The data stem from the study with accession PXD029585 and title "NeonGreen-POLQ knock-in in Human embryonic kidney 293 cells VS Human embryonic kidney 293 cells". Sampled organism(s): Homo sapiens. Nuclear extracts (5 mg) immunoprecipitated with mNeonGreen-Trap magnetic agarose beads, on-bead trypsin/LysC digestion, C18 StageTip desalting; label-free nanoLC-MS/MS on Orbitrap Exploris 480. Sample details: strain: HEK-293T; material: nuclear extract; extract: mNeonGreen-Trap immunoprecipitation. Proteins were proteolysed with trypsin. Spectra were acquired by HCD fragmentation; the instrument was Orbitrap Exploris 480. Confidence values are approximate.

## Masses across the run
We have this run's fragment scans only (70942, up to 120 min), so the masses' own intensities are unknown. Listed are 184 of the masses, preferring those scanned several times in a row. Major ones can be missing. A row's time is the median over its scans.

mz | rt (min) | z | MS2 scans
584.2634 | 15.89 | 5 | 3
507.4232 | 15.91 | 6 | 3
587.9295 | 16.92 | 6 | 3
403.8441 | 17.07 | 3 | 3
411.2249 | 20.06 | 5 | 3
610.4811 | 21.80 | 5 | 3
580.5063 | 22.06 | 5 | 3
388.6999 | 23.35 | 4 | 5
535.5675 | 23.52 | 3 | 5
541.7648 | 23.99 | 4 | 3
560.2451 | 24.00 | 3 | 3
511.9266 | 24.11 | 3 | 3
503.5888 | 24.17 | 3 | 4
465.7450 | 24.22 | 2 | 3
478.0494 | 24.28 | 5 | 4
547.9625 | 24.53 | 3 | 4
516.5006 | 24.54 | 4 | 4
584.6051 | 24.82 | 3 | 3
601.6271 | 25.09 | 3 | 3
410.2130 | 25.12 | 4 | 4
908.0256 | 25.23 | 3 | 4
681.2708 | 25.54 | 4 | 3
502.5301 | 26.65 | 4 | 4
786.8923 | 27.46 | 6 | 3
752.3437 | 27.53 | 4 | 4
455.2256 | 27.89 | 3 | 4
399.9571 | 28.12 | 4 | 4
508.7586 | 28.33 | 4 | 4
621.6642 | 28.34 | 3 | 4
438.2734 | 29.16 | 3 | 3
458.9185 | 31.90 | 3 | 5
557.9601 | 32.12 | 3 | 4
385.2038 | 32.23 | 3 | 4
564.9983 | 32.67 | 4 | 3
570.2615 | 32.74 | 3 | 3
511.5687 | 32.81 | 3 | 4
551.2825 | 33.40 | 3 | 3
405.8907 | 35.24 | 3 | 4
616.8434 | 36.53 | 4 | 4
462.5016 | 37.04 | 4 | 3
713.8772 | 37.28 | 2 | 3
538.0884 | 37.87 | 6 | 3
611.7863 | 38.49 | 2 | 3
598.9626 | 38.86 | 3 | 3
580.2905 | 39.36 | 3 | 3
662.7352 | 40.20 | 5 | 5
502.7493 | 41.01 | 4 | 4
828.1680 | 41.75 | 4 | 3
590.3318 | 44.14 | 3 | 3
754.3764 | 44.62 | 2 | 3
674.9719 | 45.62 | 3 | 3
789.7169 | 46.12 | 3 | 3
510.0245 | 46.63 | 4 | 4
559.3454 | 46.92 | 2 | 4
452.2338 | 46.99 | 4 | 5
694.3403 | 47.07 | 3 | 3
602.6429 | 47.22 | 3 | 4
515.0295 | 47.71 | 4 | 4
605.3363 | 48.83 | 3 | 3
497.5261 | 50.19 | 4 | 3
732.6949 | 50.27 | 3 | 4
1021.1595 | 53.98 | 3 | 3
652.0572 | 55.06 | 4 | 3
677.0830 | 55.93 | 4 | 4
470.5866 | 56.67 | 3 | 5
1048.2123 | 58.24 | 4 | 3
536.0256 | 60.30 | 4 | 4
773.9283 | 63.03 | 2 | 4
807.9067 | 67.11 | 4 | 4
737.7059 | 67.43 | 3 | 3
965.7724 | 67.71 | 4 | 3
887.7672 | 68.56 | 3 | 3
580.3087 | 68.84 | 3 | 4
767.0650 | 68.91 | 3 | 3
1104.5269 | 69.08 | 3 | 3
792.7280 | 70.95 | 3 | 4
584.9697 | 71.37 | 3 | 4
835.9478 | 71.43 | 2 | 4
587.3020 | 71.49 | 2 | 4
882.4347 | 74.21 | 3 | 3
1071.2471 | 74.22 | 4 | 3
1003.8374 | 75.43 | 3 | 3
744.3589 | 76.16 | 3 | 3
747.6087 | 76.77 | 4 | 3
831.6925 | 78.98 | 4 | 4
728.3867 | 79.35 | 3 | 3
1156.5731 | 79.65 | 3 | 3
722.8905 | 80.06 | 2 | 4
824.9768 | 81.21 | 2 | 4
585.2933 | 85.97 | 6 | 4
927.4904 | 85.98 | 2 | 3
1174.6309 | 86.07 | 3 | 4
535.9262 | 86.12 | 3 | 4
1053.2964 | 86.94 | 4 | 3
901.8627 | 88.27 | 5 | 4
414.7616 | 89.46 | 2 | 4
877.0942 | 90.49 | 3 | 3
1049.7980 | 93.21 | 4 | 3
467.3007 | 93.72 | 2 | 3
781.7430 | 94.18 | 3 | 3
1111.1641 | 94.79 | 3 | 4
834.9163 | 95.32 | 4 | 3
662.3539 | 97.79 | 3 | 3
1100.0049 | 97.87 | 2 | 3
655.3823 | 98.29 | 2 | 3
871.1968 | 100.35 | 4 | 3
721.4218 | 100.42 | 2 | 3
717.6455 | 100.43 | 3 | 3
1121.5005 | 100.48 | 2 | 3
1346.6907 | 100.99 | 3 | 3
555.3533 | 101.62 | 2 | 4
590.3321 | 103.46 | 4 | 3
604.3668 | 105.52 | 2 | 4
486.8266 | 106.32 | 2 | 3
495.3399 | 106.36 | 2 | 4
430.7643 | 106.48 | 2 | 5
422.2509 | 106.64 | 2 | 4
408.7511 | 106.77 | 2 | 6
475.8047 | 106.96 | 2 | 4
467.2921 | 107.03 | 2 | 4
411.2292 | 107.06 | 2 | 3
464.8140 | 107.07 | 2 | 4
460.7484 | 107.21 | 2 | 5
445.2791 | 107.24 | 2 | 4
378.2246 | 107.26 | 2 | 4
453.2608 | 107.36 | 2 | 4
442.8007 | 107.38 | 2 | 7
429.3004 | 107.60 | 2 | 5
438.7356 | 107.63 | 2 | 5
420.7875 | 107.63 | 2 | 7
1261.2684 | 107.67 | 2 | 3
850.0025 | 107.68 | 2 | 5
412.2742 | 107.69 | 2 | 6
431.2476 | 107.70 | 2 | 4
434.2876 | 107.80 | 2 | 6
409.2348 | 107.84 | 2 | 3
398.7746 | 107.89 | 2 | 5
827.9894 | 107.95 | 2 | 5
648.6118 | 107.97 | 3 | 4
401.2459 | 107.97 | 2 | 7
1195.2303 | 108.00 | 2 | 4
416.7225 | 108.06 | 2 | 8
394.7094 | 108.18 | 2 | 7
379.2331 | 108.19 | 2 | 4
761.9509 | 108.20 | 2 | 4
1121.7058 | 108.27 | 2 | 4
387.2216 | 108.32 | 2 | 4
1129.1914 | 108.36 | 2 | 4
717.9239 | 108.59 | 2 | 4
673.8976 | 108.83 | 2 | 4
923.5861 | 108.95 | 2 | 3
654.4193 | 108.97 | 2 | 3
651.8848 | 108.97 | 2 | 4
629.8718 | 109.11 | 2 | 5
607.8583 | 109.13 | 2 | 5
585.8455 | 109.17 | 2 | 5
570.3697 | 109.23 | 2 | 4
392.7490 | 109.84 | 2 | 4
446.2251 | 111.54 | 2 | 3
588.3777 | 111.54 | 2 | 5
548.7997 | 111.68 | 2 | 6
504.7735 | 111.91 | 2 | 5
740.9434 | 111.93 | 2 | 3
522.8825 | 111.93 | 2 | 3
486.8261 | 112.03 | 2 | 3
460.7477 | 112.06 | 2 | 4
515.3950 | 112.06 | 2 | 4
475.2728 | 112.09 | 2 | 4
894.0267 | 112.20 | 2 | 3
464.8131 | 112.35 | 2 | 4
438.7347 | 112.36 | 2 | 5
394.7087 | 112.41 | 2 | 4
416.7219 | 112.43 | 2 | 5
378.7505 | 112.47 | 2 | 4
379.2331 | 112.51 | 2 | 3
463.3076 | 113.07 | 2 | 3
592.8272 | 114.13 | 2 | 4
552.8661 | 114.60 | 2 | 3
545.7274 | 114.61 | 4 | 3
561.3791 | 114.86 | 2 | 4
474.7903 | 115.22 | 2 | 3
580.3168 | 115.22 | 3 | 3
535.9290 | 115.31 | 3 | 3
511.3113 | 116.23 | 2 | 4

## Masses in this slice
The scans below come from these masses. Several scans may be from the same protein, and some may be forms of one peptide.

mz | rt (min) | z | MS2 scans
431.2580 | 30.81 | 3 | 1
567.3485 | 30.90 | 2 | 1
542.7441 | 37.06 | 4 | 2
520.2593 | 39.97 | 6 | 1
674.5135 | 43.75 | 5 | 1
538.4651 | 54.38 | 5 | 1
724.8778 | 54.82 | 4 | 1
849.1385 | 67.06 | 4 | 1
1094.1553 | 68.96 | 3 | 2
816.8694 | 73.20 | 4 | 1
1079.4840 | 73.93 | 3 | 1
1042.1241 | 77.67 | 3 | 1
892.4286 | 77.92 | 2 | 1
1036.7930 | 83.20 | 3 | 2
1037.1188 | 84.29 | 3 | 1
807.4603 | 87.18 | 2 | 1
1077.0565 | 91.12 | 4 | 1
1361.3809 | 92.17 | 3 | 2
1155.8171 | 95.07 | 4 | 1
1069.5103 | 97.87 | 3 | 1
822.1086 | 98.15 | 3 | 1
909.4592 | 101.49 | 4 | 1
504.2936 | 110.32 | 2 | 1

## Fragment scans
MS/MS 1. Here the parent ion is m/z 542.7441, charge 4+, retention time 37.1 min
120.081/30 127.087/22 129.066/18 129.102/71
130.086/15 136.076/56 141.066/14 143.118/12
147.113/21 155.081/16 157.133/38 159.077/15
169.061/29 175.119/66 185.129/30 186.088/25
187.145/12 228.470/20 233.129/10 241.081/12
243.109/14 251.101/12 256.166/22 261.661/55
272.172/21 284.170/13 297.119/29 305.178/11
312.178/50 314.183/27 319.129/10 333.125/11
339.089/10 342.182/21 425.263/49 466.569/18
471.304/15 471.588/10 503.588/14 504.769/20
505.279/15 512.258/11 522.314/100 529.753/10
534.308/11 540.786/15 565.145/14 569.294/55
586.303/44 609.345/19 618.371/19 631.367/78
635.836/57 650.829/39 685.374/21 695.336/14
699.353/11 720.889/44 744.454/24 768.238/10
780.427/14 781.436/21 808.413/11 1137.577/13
Proposed peptides:
#1 EGQEDQGLTKDYGNSPLHR plus an aluminium ion in place of three protons (+23.958 Da), site not determined [tentative, 40%]
From: Polypyrimidine tract-binding protein 1 (PTBP1, P26599), if the peptide is right
Labelled peaks: 136.08 = immonium Y, 175.12 = y1+, 261.66 = y4++, 305.18 = y5++, 312.18 = y2+, 339.09 = b3+, 425.26 = y3+, 522.31 = y4+, 529.75 = y9++, 565.15 = b5-H2O+, 609.35 = y5+, 768.24 = b7+

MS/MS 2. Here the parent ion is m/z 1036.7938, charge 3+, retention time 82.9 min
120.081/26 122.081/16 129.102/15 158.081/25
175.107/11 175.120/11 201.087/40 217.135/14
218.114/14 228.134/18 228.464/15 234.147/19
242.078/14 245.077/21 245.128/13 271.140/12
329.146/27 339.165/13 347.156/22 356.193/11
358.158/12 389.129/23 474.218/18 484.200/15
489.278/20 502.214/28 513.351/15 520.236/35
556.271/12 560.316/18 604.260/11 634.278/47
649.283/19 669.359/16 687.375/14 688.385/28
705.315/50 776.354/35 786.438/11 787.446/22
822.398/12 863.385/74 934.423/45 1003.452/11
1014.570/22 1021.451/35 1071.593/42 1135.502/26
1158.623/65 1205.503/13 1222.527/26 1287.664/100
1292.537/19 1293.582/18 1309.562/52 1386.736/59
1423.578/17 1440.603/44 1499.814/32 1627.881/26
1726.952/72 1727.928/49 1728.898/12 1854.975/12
Proposed peptides:
#1 GSDELFSTCVTNGPFIMSSNSASAANGNDSK [firm, 99%]
From: Polypyrimidine tract-binding protein 1 (PTBP1, P26599)
Labelled peaks: 120.08 = immonium F, 129.10 = y1-H2O+, 234.15 = y2+, 242.08 = b3-H2O+, 358.16 = int. DEL, 389.13 = b4+, 474.22 = a5+, 484.20 = b5-H2O+, 502.21 = b5+, 520.24 = y5+, 634.28 = y6+, 649.28 = b6+, 705.32 = y7+, 776.35 = y8+, 863.39 = y9+, 934.42 = y10+, 1003.45 = y11-H2O+, 1021.45 = y11+, 1135.50 = y12+, 1205.50 = y13-NH3+, 1222.53 = y13+, 1292.54 = y14-NH3+, 1309.56 = y14+, 1423.58 = y15-NH3+, 1440.60 = y15+

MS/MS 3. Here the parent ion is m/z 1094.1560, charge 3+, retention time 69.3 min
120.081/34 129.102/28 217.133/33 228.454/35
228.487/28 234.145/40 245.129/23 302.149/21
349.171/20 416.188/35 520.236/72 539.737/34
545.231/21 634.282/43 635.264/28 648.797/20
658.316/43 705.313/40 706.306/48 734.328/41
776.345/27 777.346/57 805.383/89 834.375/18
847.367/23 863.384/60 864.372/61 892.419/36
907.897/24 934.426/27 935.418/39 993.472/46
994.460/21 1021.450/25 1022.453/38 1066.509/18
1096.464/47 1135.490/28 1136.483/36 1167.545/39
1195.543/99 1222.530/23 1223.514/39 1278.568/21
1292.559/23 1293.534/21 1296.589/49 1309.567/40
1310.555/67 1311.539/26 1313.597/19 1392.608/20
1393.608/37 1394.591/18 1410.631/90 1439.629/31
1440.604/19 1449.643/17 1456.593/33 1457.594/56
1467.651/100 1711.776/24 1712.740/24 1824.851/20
Against scan 2, the neutral mass is about 172.09 Da heavier. Recurring here: that scan's y7+, y8+, y9+, y10+, y11+, y12+, y13+ and y14+.
Proposed peptides:
#1 RGSDELFSTCVTNGPFIM[Oxidation]SSNSASAANGNDSK [firm, 99%]
From: Polypyrimidine tract-binding protein 1 (PTBP1, P26599)
Labelled peaks: 120.08 = immonium F, 129.10 = y1-H2O+, 217.13 = int. PF-CO, 234.15 = y2+, 245.13 = int. PF, 302.15 = int. GPF, 349.17 = y3+, 416.19 = b4+, 520.24 = y5+, 539.74 = b10-H2O++, 545.23 = b5+, 634.28 = y6+, 648.80 = b12++, 658.32 = b6+, 705.31 = y7+, 734.33 = b14++, 776.35 = y8+, 805.38 = b7+, 863.38 = y9+, 892.42 = b8+, 934.43 = y10+, 993.47 = b9+, 1021.45 = y11+, 1096.46 = b10+, 1135.49 = y12+, 1167.55 = a11+, 1195.54 = b11+, 1222.53 = y13+, 1278.57 = b12-H2O+, 1296.59 = b12+, 1309.57 = y14+, 1392.61 = b13-H2O+, 1393.61 = b13-NH3+, 1410.63 = b13+, 1449.64 = b14-H2O+, 1456.59 = y15+, 1457.59 = y15+ M+1, 1467.65 = b14+, 1711.78 = b16+, 1824.85 = b17+

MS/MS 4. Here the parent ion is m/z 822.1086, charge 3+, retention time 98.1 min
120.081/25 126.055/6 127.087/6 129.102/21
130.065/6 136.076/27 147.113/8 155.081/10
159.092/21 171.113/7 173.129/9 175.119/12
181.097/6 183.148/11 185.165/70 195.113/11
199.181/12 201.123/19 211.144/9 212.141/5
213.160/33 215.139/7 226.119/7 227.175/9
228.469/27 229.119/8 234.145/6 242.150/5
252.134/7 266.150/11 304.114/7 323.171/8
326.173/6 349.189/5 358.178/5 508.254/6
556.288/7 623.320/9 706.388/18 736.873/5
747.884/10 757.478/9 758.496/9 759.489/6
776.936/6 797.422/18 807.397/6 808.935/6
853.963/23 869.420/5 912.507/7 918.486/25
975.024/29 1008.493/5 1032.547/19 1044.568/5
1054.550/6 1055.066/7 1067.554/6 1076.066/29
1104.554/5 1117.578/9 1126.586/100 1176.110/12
Proposed peptides:
#1 IVTSDLEIVNILERSPESFFR [firm, 99%]
From: Transcription termination factor 1, mitochondrial (MTERF1, Q99551)
Labelled peaks: 120.08 = immonium F, 173.13 = int. VT-CO, 175.12 = y1+, 185.17 = a2+, 199.18 = int. IL-CO, 201.12 = int. VT, 213.16 = b2+, 227.18 = int. IL, 229.12 = int. DL, 304.11 = int. TSD, 556.29 = y4+, 747.88 = y12++, 797.42 = y13++, 853.96 = y14++, 869.42 = y7+, 918.49 = y15++, 975.02 = y16++, 1008.49 = y8-NH3+, 1032.55 = y17++, 1067.55 = b10-NH3+, 1076.07 = y18++, 1117.58 = y19-H2O++, 1126.59 = y19++, 1176.11 = y20++

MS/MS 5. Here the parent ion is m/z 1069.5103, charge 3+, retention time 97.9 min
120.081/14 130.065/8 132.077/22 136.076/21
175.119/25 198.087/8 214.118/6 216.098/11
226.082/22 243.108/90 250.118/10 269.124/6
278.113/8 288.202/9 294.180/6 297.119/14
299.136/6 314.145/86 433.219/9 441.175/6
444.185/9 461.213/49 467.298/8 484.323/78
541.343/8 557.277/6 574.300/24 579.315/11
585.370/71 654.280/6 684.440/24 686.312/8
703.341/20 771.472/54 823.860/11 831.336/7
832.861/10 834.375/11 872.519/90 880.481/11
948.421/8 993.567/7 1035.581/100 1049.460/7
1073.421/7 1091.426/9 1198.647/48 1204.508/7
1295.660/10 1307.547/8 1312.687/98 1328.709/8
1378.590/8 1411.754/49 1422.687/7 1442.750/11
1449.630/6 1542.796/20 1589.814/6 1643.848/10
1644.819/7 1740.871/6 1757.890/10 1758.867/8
Proposed peptides:
#1 NQAFIEMNTEEAANTMVNYYTSVTPVLR [firm, 99%]
From: Polypyrimidine tract-binding protein 1 (PTBP1, P26599)
Labelled peaks: 120.08 = immonium F, 136.08 = immonium Y, 175.12 = y1+, 198.09 = int. NT-H2O, 214.12 = int. VN, 216.10 = int. NT, 226.08 = b2-NH3+, 243.11 = b2+, 250.12 = int. NY-CO, 278.11 = int. NY, 288.20 = y2+, 297.12 = b3-NH3+, 314.15 = b3+, 433.22 = a4+, 441.18 = int. NYY, 444.19 = b4-NH3+, 461.21 = b4+, 467.30 = y4-NH3+, 484.32 = y4+, 574.30 = b5+, 585.37 = y5+, 684.44 = y6+, 686.31 = b6-NH3+, 703.34 = b6+, 771.47 = y7+, 834.38 = b7+, 872.52 = y8+, 948.42 = b8+, 1035.58 = y9+, 1198.65 = y10+, 1295.66 = y11-NH3+, 1307.55 = b11+, 1312.69 = y11+, 1378.59 = b12+, 1411.75 = y12+, 1449.63 = b13+, 1542.80 = y13+, 1643.85 = y14+, 1740.87 = y15-NH3+, 1757.89 = y15+

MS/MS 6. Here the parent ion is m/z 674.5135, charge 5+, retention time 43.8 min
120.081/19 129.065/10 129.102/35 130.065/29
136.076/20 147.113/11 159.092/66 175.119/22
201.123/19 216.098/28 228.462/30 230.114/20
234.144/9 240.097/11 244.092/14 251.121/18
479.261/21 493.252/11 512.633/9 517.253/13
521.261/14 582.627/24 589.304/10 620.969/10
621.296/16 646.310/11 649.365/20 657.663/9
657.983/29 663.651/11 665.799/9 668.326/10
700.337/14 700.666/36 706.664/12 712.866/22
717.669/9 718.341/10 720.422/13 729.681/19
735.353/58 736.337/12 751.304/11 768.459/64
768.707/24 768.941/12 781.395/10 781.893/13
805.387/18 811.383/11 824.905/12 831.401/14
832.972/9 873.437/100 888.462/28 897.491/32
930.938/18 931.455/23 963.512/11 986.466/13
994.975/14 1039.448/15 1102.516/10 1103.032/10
Proposed peptides:
#1 MFNEQTWEVSQQDPSHGEVGEHKDRIER [good, 90%]
From: Zinc finger and SCAN domain-containing protein 9 (ZSCAN9, O15535)
Labelled peaks: 120.08 = immonium F, 159.09 = immonium W, 175.12 = y1+, 251.12 = a2+, 521.26 = y13+++, 582.63 = y15+++, 620.97 = y16+++, 663.65 = y17+++, 712.87 = y12++, 735.35 = y19+++, 751.30 = b6+, 781.40 = y13++, 781.89 = y13++ M+1, 811.38 = y21+++, 824.91 = y14++, 873.44 = y15++, 930.94 = y16++, 986.47 = y17-NH3++, 994.98 = y17++, 1102.52 = y19++

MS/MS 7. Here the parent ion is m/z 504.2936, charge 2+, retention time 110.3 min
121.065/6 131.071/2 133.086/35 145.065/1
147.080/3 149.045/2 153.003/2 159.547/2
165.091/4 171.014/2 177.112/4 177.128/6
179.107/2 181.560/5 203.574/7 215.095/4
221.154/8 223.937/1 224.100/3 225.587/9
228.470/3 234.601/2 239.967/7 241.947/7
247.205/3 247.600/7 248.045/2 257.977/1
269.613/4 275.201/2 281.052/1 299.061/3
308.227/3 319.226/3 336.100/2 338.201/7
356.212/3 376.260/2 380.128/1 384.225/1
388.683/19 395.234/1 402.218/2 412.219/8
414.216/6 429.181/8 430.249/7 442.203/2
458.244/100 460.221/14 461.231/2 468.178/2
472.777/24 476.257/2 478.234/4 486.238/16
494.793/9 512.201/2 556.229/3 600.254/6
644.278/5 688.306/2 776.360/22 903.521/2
Proposed peptides: none found

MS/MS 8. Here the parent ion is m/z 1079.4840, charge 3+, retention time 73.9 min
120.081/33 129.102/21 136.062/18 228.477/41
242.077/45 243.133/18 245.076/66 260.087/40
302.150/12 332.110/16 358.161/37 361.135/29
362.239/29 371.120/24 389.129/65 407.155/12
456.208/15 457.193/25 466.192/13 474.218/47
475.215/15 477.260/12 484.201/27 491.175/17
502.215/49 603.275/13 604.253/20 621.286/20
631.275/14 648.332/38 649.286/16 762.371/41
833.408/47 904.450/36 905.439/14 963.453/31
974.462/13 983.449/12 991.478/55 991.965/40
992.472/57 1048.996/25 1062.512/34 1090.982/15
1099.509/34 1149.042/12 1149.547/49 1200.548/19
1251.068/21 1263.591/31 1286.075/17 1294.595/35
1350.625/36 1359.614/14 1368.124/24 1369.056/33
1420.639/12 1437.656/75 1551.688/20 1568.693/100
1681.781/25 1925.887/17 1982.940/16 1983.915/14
Against scan 2, the neutral mass is about 128.07 Da heavier. Recurring here: scan 2's b4+, b5+ and b6+. Moved by the same mass: that scan's y9+ to 991.48 (y10+ here), y10+ to 1062.51 (y11+ here), y11+ to 1149.55 (y12+ here), y12+ to 1263.59 (y13+ here), y13+ to 1350.63 (y14+ here).
Proposed peptides:
#1 GSDELFSTCVTNGPFIMSSNSASAANGNDSKK [firm, 99%]
From: Polypyrimidine tract-binding protein 1 (PTBP1, P26599)
Labelled peaks: 120.08 = immonium F, 129.10 = y1-H2O+, 242.08 = b3-H2O+, 243.13 = int. EL, 245.08 = int. DE, 260.09 = b3+, 302.15 = int. GPF, 332.11 = int. SDE, 358.16 = int. DEL, 361.14 = a4+, 362.24 = y3+, 371.12 = b4-H2O+, 389.13 = b4+, 474.22 = a5+, 477.26 = y4+, 484.20 = b5-H2O+, 502.22 = b5+, 621.29 = a6+, 631.28 = b6-H2O+, 648.33 = y6+, 649.29 = b6+, 762.37 = y7+, 833.41 = y8+, 904.45 = y9+, 963.45 = y19++, 974.46 = y10-NH3+, 983.45 = y20-NH3++, 991.48 = y10+, 991.97 = y20++, 992.47 = y20++ M+1, 1049.00 = y21++, 1062.51 = y11+, 1099.51 = y22++, 1149.04 = y23++, 1149.55 = y12+, 1200.55 = y24++, 1251.07 = y25++, 1263.59 = y13+, 1286.08 = y26-NH3++, 1294.60 = y26++, 1350.63 = y14+, 1359.61 = y27-NH3++, 1368.12 = y27++, 1420.64 = y15-NH3+, 1437.66 = y15+, 1568.69 = y16+, 1681.78 = y17+, 1925.89 = y19+, 1982.94 = y20+

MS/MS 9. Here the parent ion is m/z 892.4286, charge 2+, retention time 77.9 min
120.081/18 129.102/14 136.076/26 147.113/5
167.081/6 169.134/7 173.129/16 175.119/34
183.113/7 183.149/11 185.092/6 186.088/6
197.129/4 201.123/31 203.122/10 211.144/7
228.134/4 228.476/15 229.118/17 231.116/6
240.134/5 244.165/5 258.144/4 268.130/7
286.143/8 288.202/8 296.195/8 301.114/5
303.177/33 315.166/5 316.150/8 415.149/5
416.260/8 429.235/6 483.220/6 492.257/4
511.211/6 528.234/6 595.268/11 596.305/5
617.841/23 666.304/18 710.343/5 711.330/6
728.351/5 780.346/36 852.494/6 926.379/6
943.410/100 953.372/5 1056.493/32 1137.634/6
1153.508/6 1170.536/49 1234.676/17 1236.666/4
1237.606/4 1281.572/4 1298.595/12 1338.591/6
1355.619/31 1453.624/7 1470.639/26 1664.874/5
Proposed peptides:
#1 LSLDGQNIYNACCTLR [firm, 99%]
From: Polypyrimidine tract-binding protein 1 (PTBP1, P26599)
Labelled peaks: 136.08 = immonium Y, 173.13 = a2+, 175.12 = y1+, 183.11 = b2-H2O+, 186.09 = int. GQ, 201.12 = b2+, 228.13 = int. NI, 229.12 = int. LD, 288.20 = y2+, 296.20 = b3-H2O+, 301.11 = int. DGQ, 316.15 = int. SLD, 429.24 = b4+, 492.26 = y4+, 595.27 = y5+, 596.31 = b6-H2O+, 666.30 = y6+, 710.34 = b7-H2O+, 711.33 = b7-NH3+, 728.35 = b7+, 780.35 = y7+, 926.38 = y8-NH3+, 943.41 = y8+, 1056.49 = y9+, 1153.51 = y10-NH3+, 1170.54 = y10+, 1281.57 = y11-NH3+, 1298.60 = y11+, 1338.59 = y12-NH3+, 1355.62 = y12+, 1453.62 = y13-NH3+, 1470.64 = y13+
Probable co-eluting peptide: GSLGILLGGDYRAEYVPSTPSPVPPSTPLLSAHSK/4 at m/z 891.73, with 147.11 = y1+, 258.14 = b3+, 315.17 = b4+, 852.49 = y8+, 1234.68 = y12+

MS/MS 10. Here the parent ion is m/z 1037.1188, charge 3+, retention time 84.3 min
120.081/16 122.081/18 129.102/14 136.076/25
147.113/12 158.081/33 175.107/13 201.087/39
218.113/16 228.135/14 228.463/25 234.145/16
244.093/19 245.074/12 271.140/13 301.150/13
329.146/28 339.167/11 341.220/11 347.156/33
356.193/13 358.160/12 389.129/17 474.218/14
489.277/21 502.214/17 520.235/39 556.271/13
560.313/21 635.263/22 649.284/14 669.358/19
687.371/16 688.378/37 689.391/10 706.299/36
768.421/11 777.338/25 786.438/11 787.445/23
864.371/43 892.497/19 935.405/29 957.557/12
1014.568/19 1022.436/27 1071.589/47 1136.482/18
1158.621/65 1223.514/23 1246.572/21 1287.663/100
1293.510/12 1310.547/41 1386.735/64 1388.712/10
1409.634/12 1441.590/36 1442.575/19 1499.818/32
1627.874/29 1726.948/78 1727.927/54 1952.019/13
Compared with scan 2, this peptide measures about 0.98 Da heavier. The peaks in common include scan 2's b4+, b5+, b6+, y2+ and y5+. Moved by the same mass: scan 2's y6+ to 635.26, y7+ to 706.30, y8+ to 777.34, y9+ to 864.37, y10+ to 935.41.
Proposed peptides:
#1 GSDELFSTCVTNGPFIMSSNSASAAN[Deamidated]GNDSK [firm, 99%]
From: Polypyrimidine tract-binding protein 1 (PTBP1, P26599)
Labelled peaks: 120.08 = immonium F, 129.10 = y1-H2O+, 147.11 = y1+, 234.15 = y2+, 244.09 = int. AN[Deamidated]G, 301.15 = int. ASAA, 358.16 = int. DEL, 389.13 = b4+, 474.22 = a5+, 502.21 = b5+, 520.24 = y5+, 635.26 = y6+, 649.28 = b6+, 706.30 = y7+, 777.34 = y8+, 864.37 = y9+, 935.41 = y10+, 1022.44 = y11+, 1136.48 = y12+, 1223.51 = y13+, 1293.51 = y14-NH3+, 1310.55 = y14+, 1441.59 = y15+

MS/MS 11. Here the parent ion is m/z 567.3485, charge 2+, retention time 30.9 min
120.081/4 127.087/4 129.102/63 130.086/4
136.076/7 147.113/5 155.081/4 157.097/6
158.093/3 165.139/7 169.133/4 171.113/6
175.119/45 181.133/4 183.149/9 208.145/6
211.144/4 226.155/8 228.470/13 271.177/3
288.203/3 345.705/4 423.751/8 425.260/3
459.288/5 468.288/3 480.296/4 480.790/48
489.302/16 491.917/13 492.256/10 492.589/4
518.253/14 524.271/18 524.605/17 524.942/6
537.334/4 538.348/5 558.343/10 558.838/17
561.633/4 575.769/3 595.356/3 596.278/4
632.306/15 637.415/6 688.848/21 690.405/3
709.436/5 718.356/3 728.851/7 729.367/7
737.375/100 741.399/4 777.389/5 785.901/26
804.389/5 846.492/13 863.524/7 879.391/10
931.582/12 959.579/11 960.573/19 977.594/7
Proposed peptides:
#1 GVPSRVIHIR [firm, 99%]
From: Polypyrimidine tract-binding protein 1 (PTBP1, P26599)
Labelled peaks: 129.10 = a2+, 157.10 = b2+, 158.09 = y1-NH3+, 175.12 = y1+, 226.16 = a3+, 271.18 = y2-NH3+, 288.20 = y2+, 423.75 = b8++, 425.26 = y3+, 480.30 = b9++, 480.79 = y8-NH3++, 489.30 = y8++, 538.35 = y4+, 558.34 = p-H2O++, 558.84 = p-NH3++, 637.42 = y5+, 690.41 = int. PSRVIH, 709.44 = b7+, 846.49 = b8+, 863.52 = y7-NH3+, 931.58 = a9+, 959.58 = b9+, 960.57 = y8-NH3+, 977.59 = y8+

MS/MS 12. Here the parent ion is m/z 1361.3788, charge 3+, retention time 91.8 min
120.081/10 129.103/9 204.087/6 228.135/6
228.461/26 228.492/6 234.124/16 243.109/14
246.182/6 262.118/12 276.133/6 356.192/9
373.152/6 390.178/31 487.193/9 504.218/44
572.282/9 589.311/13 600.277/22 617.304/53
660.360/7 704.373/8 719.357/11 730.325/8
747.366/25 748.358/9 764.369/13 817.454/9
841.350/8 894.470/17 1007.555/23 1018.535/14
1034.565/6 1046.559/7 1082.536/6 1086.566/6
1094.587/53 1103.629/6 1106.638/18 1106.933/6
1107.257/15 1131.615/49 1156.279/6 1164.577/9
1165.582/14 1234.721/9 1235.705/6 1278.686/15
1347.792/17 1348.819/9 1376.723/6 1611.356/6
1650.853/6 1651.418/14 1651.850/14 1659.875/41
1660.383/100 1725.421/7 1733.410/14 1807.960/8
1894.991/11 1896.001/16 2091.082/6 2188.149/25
Proposed peptides:
#1 NFQNIFPPSATLHLSNIPPSVSEEDLKVLFSSNGGVVK [good, 90%]
From: Polypyrimidine tract-binding protein 1 (PTBP1, P26599)
Labelled peaks: 120.08 = immonium F, 129.10 = y1-H2O+, 228.14 = int. NI, 234.12 = a2+, 243.11 = int. QN, 246.18 = y2+, 262.12 = b2+, 276.13 = int. FQ, 356.19 = int. QNI, 373.15 = b3-NH3+, 390.18 = b3+, 487.19 = b4-NH3+, 504.22 = b4+, 589.31 = a5+, 600.28 = b5-NH3+, 617.30 = b5+, 660.36 = y7+, 764.37 = b6+, 894.47 = y9+, 1007.56 = y10+, 1094.59 = y21++, 1106.64 = y11+, 1234.72 = y12+, 1347.79 = y13+, 1376.72 = y26++, 1611.36 = y31++, 1650.85 = b15-NH3+, 1659.88 = y32++, 1660.38 = y32++ M+1, 1733.41 = y33++, 1807.96 = y17+, 1894.99 = b17+, 1896.00 = b17+ M+1, 2091.08 = y20+, 2188.15 = y21+

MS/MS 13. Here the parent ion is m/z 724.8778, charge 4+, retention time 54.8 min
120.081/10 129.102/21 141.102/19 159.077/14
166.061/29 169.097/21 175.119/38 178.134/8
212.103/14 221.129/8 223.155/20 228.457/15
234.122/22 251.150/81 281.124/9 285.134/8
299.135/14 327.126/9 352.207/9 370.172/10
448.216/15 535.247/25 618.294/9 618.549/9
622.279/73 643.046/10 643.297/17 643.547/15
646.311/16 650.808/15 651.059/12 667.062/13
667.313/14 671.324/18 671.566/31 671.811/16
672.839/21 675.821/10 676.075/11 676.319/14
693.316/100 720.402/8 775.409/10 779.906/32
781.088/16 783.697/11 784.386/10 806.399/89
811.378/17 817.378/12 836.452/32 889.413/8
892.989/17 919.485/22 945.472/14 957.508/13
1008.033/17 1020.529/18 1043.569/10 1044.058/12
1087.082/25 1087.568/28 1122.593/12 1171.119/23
Proposed peptides:
#1 ASASAPAPASATEILLTPAREEQPPQHR [good, 90%]
From: Integral membrane protein 2C (ITM2C, Q9NQX7)
Labelled peaks: 159.08 = b2+, 175.12 = y1+, 212.10 = b3-H2O+, 299.14 = b4-H2O+, 370.17 = b5-H2O+, 672.84 = y11++, 779.91 = y13++, 781.09 = y21+++, 836.45 = y14++, 892.99 = y15++, 957.51 = y16++, 1008.03 = y17++, 1043.57 = y18++, 1087.08 = y19++, 1122.59 = y20++, 1171.12 = y21++
Probable co-eluting peptide: LHTFESHKDEIFQVHWSPHNETILASSGTDR/5 at m/z 724.55, with 251.15 = b2+, 448.22 = y4+, 535.25 = y5+, 622.28 = y6+, 693.32 = y7+, 806.40 = y8+, 919.49 = y9+, 1020.53 = y10+

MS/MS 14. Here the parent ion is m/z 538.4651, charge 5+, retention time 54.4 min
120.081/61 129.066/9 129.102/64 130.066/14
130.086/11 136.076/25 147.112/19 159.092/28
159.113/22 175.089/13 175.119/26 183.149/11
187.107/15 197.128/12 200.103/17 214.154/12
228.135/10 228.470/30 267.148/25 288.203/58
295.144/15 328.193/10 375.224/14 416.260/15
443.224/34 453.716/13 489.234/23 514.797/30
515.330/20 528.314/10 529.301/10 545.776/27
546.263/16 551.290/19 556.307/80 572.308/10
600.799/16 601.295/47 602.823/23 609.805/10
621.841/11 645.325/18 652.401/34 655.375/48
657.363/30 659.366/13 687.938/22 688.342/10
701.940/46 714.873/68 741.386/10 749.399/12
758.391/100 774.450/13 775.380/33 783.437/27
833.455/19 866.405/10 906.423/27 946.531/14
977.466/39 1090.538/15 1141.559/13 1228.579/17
Proposed peptides:
#1 KENALVQMADGNQAQLAMSHLN[Ammonia-loss]GHK [fair, 65%]
From: Polypyrimidine tract-binding protein 1 (PTBP1, P26599), if the peptide is right
Labelled peaks: 129.10 = y1-H2O+, 130.09 = y1-NH3+, 147.11 = y1+, 267.15 = y2-NH3+, 328.19 = b6++, 443.22 = b4+, 453.72 = y8++, 489.23 = y9++, 528.31 = a5+, 545.78 = y10++, 551.29 = y5+, 556.31 = b5+, 600.80 = y11-H2O++, 601.30 = y11-NH3++, 609.81 = y11++, 645.33 = y12++, 655.38 = b6+, 688.34 = y6+, 775.38 = y7+, 783.44 = b7+, 906.42 = y8+, 977.47 = y9+, 1090.54 = y10+

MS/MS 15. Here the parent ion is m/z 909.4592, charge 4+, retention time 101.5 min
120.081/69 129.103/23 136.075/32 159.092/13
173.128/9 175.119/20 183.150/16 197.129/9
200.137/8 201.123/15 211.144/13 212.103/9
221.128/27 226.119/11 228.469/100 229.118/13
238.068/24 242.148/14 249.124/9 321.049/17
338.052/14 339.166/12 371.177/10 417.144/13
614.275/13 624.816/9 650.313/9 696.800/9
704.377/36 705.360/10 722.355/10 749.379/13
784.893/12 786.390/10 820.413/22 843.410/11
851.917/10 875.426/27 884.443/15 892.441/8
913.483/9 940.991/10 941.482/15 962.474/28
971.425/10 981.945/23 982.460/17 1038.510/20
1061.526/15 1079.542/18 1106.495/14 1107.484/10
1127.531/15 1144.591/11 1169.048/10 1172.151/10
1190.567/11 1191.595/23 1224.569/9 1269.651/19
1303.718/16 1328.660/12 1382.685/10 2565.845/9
Proposed peptides:
#1 TFSNSLDLNKQMVEFLQAAGLSLGHNDPADFVR [good, 90%]
From: Transcription termination factor 1, mitochondrial (MTERF1, Q99551)
Labelled peaks: 120.08 = immonium F, 175.12 = y1+, 221.13 = a2+, 242.15 = int. AGL, 249.12 = b2+, 624.82 = b11++, 650.31 = b6+, 704.38 = y6+, 749.38 = y14++, 784.89 = y15++, 820.41 = y16++, 875.43 = y17-H2O++, 884.44 = y17++, 940.99 = y18++, 1127.53 = y10+

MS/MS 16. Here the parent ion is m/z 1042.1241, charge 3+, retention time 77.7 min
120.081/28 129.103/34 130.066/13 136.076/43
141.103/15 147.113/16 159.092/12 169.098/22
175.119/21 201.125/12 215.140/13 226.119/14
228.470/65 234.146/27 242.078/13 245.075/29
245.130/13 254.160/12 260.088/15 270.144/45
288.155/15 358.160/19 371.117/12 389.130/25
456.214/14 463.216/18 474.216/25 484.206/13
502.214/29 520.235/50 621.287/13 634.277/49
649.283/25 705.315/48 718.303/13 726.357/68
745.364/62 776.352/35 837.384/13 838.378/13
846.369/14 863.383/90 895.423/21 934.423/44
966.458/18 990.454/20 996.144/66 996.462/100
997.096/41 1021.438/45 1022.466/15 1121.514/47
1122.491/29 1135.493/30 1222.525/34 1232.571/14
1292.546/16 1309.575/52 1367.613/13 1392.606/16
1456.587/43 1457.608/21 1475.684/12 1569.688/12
Relative to scan 2, this peptide measures about 15.99 Da heavier. The peaks in common include scan 2's y6+, y7+, y8+, y9+, y10+, y12+, y13+ and y14+. Moved by the same mass: that scan's y15+ to 1456.59.
Proposed peptides:
#1 GSDELFSTCVTNGPFIM[Oxidation]SSNSASAANGNDSK [firm, 99%]
From: Polypyrimidine tract-binding protein 1 (PTBP1, P26599)
Labelled peaks: 120.08 = immonium F, 129.10 = y1-H2O+, 147.11 = y1+, 201.13 = int. VT, 234.15 = y2+, 242.08 = b3-H2O+, 245.08 = int. DE, 245.13 = int. PF, 260.09 = b3+, 358.16 = int. DEL, 371.12 = b4-H2O+, 389.13 = b4+, 463.22 = y4+, 474.22 = a5+, 484.21 = b5-H2O+, 502.21 = b5+, 520.24 = y5+, 621.29 = a6+, 634.28 = y6+, 649.28 = b6+, 705.32 = y7+, 718.30 = b7-H2O+, 776.35 = y8+, 846.37 = y9-NH3+, 863.38 = y9+, 934.42 = y10+, 1122.49 = b11-H2O+, 1135.49 = y12+, 1222.53 = y13+, 1292.55 = y14-NH3+, 1309.58 = y14+, 1392.61 = y15-CH4SO+, 1456.59 = y15+, 1569.69 = y16+

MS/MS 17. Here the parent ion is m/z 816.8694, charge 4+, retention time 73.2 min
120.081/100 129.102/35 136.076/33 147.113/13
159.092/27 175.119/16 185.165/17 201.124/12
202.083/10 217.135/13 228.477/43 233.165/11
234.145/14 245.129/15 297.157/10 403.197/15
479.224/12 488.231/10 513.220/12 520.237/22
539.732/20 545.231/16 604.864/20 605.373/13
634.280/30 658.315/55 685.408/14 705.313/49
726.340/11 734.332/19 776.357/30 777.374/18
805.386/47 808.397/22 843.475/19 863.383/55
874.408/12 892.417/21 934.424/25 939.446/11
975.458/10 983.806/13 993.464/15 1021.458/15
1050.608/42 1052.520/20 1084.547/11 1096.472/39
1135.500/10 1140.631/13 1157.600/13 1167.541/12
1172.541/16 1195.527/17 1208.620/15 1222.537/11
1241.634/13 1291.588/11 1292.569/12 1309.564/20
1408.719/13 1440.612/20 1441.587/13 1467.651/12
Against scan 3, the neutral mass is about 16.00 Da lighter. Shared peaks include scan 3's y7+, y8+, y9+, y10+, y11+, y12+, y13+ and y14+. Moved by the same mass: scan 3's y15+ to 1440.61.
Proposed peptides:
#1 RGSDELFSTCVTNGPFIMSSNSASAANGNDSK [firm, 99%]
From: Polypyrimidine tract-binding protein 1 (PTBP1, P26599)
Labelled peaks: 120.08 = immonium F, 129.10 = y1-H2O+, 147.11 = y1+, 201.12 = int. VT, 202.08 = int. SN, 217.14 = int. PF-CO, 234.15 = y2+, 245.13 = int. PF, 403.20 = b7++, 488.23 = b9-H2O++, 520.24 = y5+, 539.73 = b10-H2O++, 545.23 = b5+, 634.28 = y6+, 658.32 = b6+, 705.31 = y7+, 734.33 = b14++, 776.36 = y8+, 805.39 = b7+, 863.38 = y9+, 874.41 = b8-H2O+, 892.42 = b8+, 934.42 = y10+, 975.46 = b9-H2O+, 993.46 = b9+, 1021.46 = y11+, 1096.47 = b10+, 1135.50 = y12+, 1222.54 = y13+, 1309.56 = y14+, 1440.61 = y15+, 1467.65 = b14+

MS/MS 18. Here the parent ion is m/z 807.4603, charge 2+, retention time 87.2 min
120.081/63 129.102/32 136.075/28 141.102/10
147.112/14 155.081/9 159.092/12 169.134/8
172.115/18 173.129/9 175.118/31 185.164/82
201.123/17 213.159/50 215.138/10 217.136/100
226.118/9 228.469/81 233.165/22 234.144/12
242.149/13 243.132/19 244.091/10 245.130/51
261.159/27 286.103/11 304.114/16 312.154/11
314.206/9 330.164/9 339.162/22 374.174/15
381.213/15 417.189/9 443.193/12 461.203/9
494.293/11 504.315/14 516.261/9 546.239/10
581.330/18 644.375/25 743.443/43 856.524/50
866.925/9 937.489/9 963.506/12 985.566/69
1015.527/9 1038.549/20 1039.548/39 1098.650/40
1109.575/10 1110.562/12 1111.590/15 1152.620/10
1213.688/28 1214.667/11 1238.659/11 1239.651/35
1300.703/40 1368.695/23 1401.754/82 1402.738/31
Proposed peptides:
#1 IVTSDLEIVNILER [firm, 99%]
From: Transcription termination factor 1, mitochondrial (MTERF1, Q99551)
Labelled peaks: 175.12 = y1+, 185.16 = a2+, 213.16 = b2+, 286.10 = int. TSD-H2O, 304.11 = int. TSD, 314.21 = b3+, 516.26 = b5+, 644.38 = y5+, 743.44 = y6+, 856.52 = y7+, 985.57 = y8+, 1098.65 = y9+, 1213.69 = y10+, 1300.70 = y11+, 1401.75 = y12+
Probable co-eluting peptide: MLESITNELSLFSK/2 at m/z 806.42, with 147.11 = y1+, 234.14 = y2+, 245.13 = b2+, 374.17 = b3+, 381.21 = y3+, 461.20 = b4+, 494.29 = y4+, 581.33 = y5+, 1038.55 = y9+, 1238.66 = y11+

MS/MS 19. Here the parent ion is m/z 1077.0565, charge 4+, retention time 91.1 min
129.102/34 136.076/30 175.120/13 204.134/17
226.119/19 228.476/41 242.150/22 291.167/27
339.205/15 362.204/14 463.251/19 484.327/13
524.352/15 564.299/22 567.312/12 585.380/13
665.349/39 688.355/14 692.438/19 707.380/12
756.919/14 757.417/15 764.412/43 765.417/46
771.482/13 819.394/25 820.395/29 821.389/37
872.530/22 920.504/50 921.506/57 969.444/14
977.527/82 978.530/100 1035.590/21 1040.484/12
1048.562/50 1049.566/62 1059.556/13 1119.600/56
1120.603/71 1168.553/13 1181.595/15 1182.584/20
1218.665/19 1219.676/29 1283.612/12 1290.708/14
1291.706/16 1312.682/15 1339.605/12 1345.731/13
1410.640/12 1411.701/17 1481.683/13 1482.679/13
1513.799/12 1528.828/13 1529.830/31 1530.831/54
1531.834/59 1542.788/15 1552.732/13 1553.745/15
Proposed peptides:
#1 VTNLLMLKGKNQAFIEMNTEEAANTMVNYYTSVTPVLR as its M+1 isotope [tentative, 45%]
From: Polypyrimidine tract-binding protein 1 (PTBP1, P26599), if the peptide is right
Labelled peaks: 136.08 = immonium Y, 175.12 = y1+, 484.33 = y4+, 585.38 = y5+, 771.48 = y7+, 872.53 = y8+, 1035.59 = y9+, 1312.68 = y11+, 1542.79 = y13+, 1553.75 = b28++

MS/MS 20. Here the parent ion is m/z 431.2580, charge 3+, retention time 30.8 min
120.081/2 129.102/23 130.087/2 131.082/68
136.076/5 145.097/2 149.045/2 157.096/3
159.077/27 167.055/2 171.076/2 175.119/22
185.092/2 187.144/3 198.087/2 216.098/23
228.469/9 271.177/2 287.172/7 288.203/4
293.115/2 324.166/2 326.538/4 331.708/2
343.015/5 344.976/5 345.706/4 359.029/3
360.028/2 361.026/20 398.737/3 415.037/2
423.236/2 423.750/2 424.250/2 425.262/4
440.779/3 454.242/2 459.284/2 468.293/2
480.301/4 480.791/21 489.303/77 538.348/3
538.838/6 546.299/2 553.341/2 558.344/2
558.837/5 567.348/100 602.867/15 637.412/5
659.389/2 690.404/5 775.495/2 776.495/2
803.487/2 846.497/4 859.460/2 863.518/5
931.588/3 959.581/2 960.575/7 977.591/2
Compared with scan 11, this peptide measures about 158.07 Da heavier. Shared peaks include scan 11's y1+, y2+, y3+, y4+, y5+, y8+ and y8++.
Proposed peptides:
#1 SAGVPSRVIHIR [firm, 99%]
From: Polypyrimidine tract-binding protein 1 (PTBP1, P26599)
Labelled peaks: 129.10 = int. GV-CO, 131.08 = a2+, 157.10 = int. GV, 159.08 = b2+, 175.12 = y1+, 185.09 = int. PS, 198.09 = b3-H2O+, 216.10 = b3+, 271.18 = y2-NH3+, 288.20 = y2+, 425.26 = y3+, 440.78 = y7++, 480.30 = y8-H2O++, 480.79 = y8-NH3++, 489.30 = y8++, 538.35 = y4+, 538.84 = y9++, 558.34 = y10-H2O++, 558.84 = y10-NH3++, 567.35 = y10++, 602.87 = y11++, 637.41 = y5+, 690.40 = int. PSRVIH, 776.50 = y6-NH3+, 863.52 = y7-NH3+, 960.58 = y8-NH3+, 977.59 = y8+

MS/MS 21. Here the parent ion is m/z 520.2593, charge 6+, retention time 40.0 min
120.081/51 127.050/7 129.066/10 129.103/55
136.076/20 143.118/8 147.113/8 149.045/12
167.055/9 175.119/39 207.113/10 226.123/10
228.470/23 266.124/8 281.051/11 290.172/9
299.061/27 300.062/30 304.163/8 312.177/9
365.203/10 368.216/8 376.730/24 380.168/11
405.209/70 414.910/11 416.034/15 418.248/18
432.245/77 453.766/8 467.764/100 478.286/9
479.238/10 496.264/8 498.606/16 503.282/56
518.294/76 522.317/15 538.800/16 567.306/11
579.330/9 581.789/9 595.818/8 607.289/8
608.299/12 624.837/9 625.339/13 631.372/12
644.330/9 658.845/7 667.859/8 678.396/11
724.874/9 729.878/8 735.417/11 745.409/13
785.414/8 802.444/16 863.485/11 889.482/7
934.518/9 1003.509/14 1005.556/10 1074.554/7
Proposed peptides:
#1 HQNVQLPREGQEDQGLTKDYGNSPLHR [good, 90%]
From: Polypyrimidine tract-binding protein 1 (PTBP1, P26599)
Labelled peaks: 136.08 = immonium Y, 175.12 = y1+, 266.12 = b2+, 312.18 = y2+, 380.17 = b3+, 479.24 = b4+, 522.32 = y4+, 607.29 = b5+, 644.33 = b11++
Probable co-eluting peptide: RAHLTVGQAAAGGSGNLLTER/4 at m/z 520.53, with 304.16 = y2+, 365.20 = b3+, 405.21 = y3+, 478.29 = b4+, 518.29 = y4+, 631.37 = y5+, 802.44 = y7+, 863.49 = b8+, 934.52 = b9+, 1005.56 = b10+, 1074.55 = y11+

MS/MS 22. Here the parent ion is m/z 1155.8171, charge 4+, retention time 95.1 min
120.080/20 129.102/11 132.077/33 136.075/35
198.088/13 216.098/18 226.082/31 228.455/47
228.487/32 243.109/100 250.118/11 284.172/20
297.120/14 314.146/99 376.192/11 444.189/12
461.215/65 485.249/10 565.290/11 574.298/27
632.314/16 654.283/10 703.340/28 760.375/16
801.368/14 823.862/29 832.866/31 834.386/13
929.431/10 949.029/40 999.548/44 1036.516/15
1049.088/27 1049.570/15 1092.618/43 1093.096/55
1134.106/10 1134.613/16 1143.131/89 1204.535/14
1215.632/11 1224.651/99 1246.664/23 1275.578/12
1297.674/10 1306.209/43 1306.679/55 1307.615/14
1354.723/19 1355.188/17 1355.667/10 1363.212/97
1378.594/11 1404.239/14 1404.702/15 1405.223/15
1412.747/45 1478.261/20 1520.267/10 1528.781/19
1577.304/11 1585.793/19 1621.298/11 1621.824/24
Proposed peptides:
#1 NQAFIEMNTEEAANTMVNYYTSVTPVLRGQPIYIQFSNHK as its M+1 isotope [firm, 98%]
From: Polypyrimidine tract-binding protein 1 (PTBP1, P26599)
Labelled peaks: 120.08 = immonium F, 129.10 = y1-H2O+, 136.08 = immonium Y, 198.09 = int. NT-H2O, 216.10 = int. NT, 226.08 = b2-NH3+, 243.11 = b2+, 284.17 = y2+, 297.12 = b3-NH3+, 314.15 = b3+, 444.19 = b4-NH3+, 461.22 = b4+, 485.25 = y4+, 574.30 = b5+, 632.31 = y5+, 703.34 = b6+, 760.38 = y6+, 834.39 = b7+, 949.03 = y16++, 999.55 = y17++, 1036.52 = y8+, 1049.09 = y18++, 1092.62 = y19++, 1134.11 = y20-H2O++, 1134.61 = y20-NH3++, 1143.13 = y20++, 1215.63 = y21-H2O++, 1224.65 = y21++, 1246.66 = y10+, 1297.67 = y22-NH3++, 1306.21 = y22++, 1363.21 = y23++, 1378.59 = b12+, 1404.24 = y24-NH3++, 1412.75 = y24++, 1478.26 = y25++, 1520.27 = y26-NH3++, 1528.78 = y26++, 1577.30 = y27-NH3++, 1585.79 = y27++

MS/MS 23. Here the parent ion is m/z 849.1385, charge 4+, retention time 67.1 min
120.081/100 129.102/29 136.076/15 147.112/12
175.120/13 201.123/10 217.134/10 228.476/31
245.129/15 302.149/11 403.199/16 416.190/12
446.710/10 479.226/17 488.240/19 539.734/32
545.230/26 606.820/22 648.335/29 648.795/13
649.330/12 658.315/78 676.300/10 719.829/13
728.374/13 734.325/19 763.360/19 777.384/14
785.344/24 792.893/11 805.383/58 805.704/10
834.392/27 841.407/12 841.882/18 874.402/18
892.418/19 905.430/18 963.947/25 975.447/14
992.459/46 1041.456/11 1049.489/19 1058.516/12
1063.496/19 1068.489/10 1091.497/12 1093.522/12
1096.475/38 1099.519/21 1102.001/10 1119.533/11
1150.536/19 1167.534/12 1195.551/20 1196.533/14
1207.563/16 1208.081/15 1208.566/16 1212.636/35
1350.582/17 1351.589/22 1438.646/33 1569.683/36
Compared with scan 17, this peptide measures about 129.08 Da heavier. Shared peaks include scan 17's b5+, b6+, b7+, b7++, b8+, b10+, b14++ and y1+. Shifted by that mass: scan 17's y6+ to 763.36 (y7+ here), y7+ to 834.39 (y8+ here), y8+ to 905.43 (y9+ here), y9+ to 992.46 (y10+ here), y10+ to 1063.50 (y11+ here).
Proposed peptides:
#1 RGSDELFSTCVTNGPFIMSSNSASAAN[Deamidated]GNDSKK [firm, 98%]
From: Polypyrimidine tract-binding protein 1 (PTBP1, P26599)
Labelled peaks: 120.08 = immonium F, 129.10 = y1-H2O+, 147.11 = y1+, 201.12 = int. VT, 217.13 = int. PF-CO, 245.13 = int. PF, 302.15 = int. GPF, 403.20 = b7++, 416.19 = b4+, 446.71 = b8++, 539.73 = b10-H2O++, 545.23 = b5+, 648.34 = y6+, 648.80 = b12++, 658.32 = b6+, 676.30 = y14++, 719.83 = y15++, 734.33 = b14++, 763.36 = y7+, 777.38 = a7+, 785.34 = y16++, 805.38 = b7+, 834.39 = y8+, 841.88 = y17++, 874.40 = b8-H2O+, 892.42 = b8+, 905.43 = y9+, 963.95 = y19++, 975.45 = b9-H2O+, 992.46 = y10+, 1049.49 = y21++, 1063.50 = y11+, 1091.50 = y22-NH3++, 1096.48 = b10+, 1150.54 = y12+, 1195.55 = b11+, 1351.59 = y14+, 1438.65 = y15+, 1569.68 = y16+

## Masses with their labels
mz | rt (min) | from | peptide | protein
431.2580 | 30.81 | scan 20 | SAGVPSRVIHIR | PTBP1
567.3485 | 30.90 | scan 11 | GVPSRVIHIR | PTBP1
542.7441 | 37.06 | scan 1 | EGQEDQGLTKDYGNSPLHR with an aluminium ion in place of three protons (+23.958 Da) (unlocalised) (only a guess) | PTBP1, if the peptide is right
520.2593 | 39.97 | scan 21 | HQNVQLPREGQEDQGLTKDYGNSPLHR | PTBP1
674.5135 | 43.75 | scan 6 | MFNEQTWEVSQQDPSHGEVGEHKDRIER | ZSCAN9
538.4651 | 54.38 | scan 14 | KENALVQMADGNQAQLAMSHLN[Ammonia-loss]GHK (uncertain) | PTBP1, if the peptide is right
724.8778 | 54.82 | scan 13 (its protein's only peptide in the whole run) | ASASAPAPASATEILLTPAREEQPPQHR | ITM2C (rests on one peptide)
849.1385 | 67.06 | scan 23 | RGSDELFSTCVTNGPFIMSSNSASAAN[Deamidated]GNDSKK | PTBP1
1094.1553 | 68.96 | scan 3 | RGSDELFSTCVTNGPFIM[Oxidation]SSNSASAANGNDSK | PTBP1
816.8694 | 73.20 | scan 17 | RGSDELFSTCVTNGPFIMSSNSASAANGNDSK | PTBP1
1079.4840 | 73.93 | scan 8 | GSDELFSTCVTNGPFIMSSNSASAANGNDSKK | PTBP1
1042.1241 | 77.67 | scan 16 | GSDELFSTCVTNGPFIM[Oxidation]SSNSASAANGNDSK | PTBP1
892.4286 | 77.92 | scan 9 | LSLDGQNIYNACCTLR | PTBP1
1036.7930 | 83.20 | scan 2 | GSDELFSTCVTNGPFIMSSNSASAANGNDSK | PTBP1
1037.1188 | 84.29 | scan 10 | GSDELFSTCVTNGPFIMSSNSASAAN[Deamidated]GNDSK | PTBP1
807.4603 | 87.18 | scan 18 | IVTSDLEIVNILER | MTERF1
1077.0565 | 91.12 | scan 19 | VTNLLMLKGKNQAFIEMNTEEAANTMVNYYTSVTPVLR as its M+1 isotope (only a guess) | PTBP1, if the peptide is right
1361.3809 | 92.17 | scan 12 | NFQNIFPPSATLHLSNIPPSVSEEDLKVLFSSNGGVVK | PTBP1
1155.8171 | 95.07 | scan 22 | NQAFIEMNTEEAANTMVNYYTSVTPVLRGQPIYIQFSNHK as its M+1 isotope | PTBP1
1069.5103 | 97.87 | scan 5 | NQAFIEMNTEEAANTMVNYYTSVTPVLR | PTBP1
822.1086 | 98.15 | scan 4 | IVTSDLEIVNILERSPESFFR | MTERF1
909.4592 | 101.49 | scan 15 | TFSNSLDLNKQMVEFLQAAGLSLGHNDPADFVR | MTERF1
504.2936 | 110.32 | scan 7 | not assigned | -

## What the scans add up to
- Scans 2, 3, 5, 8, 9, 10, 11, 12, 16, 17, 20, 21, 22 and 23: 11 peptides of Polypyrimidine tract-binding protein 1 (PTBP1, P26599). These scans cover residues 14-46, 53-64, 95-134, 239-254, 437-463 and 471-508 of its 557 residues. Scans 1, 14 and 19 may belong here too.
- Scans 4, 15 and 18: 3 peptides of Transcription termination factor 1, mitochondrial (MTERF1, Q99551). These scans cover residues 149-169 and 203-235 of its 399 residues.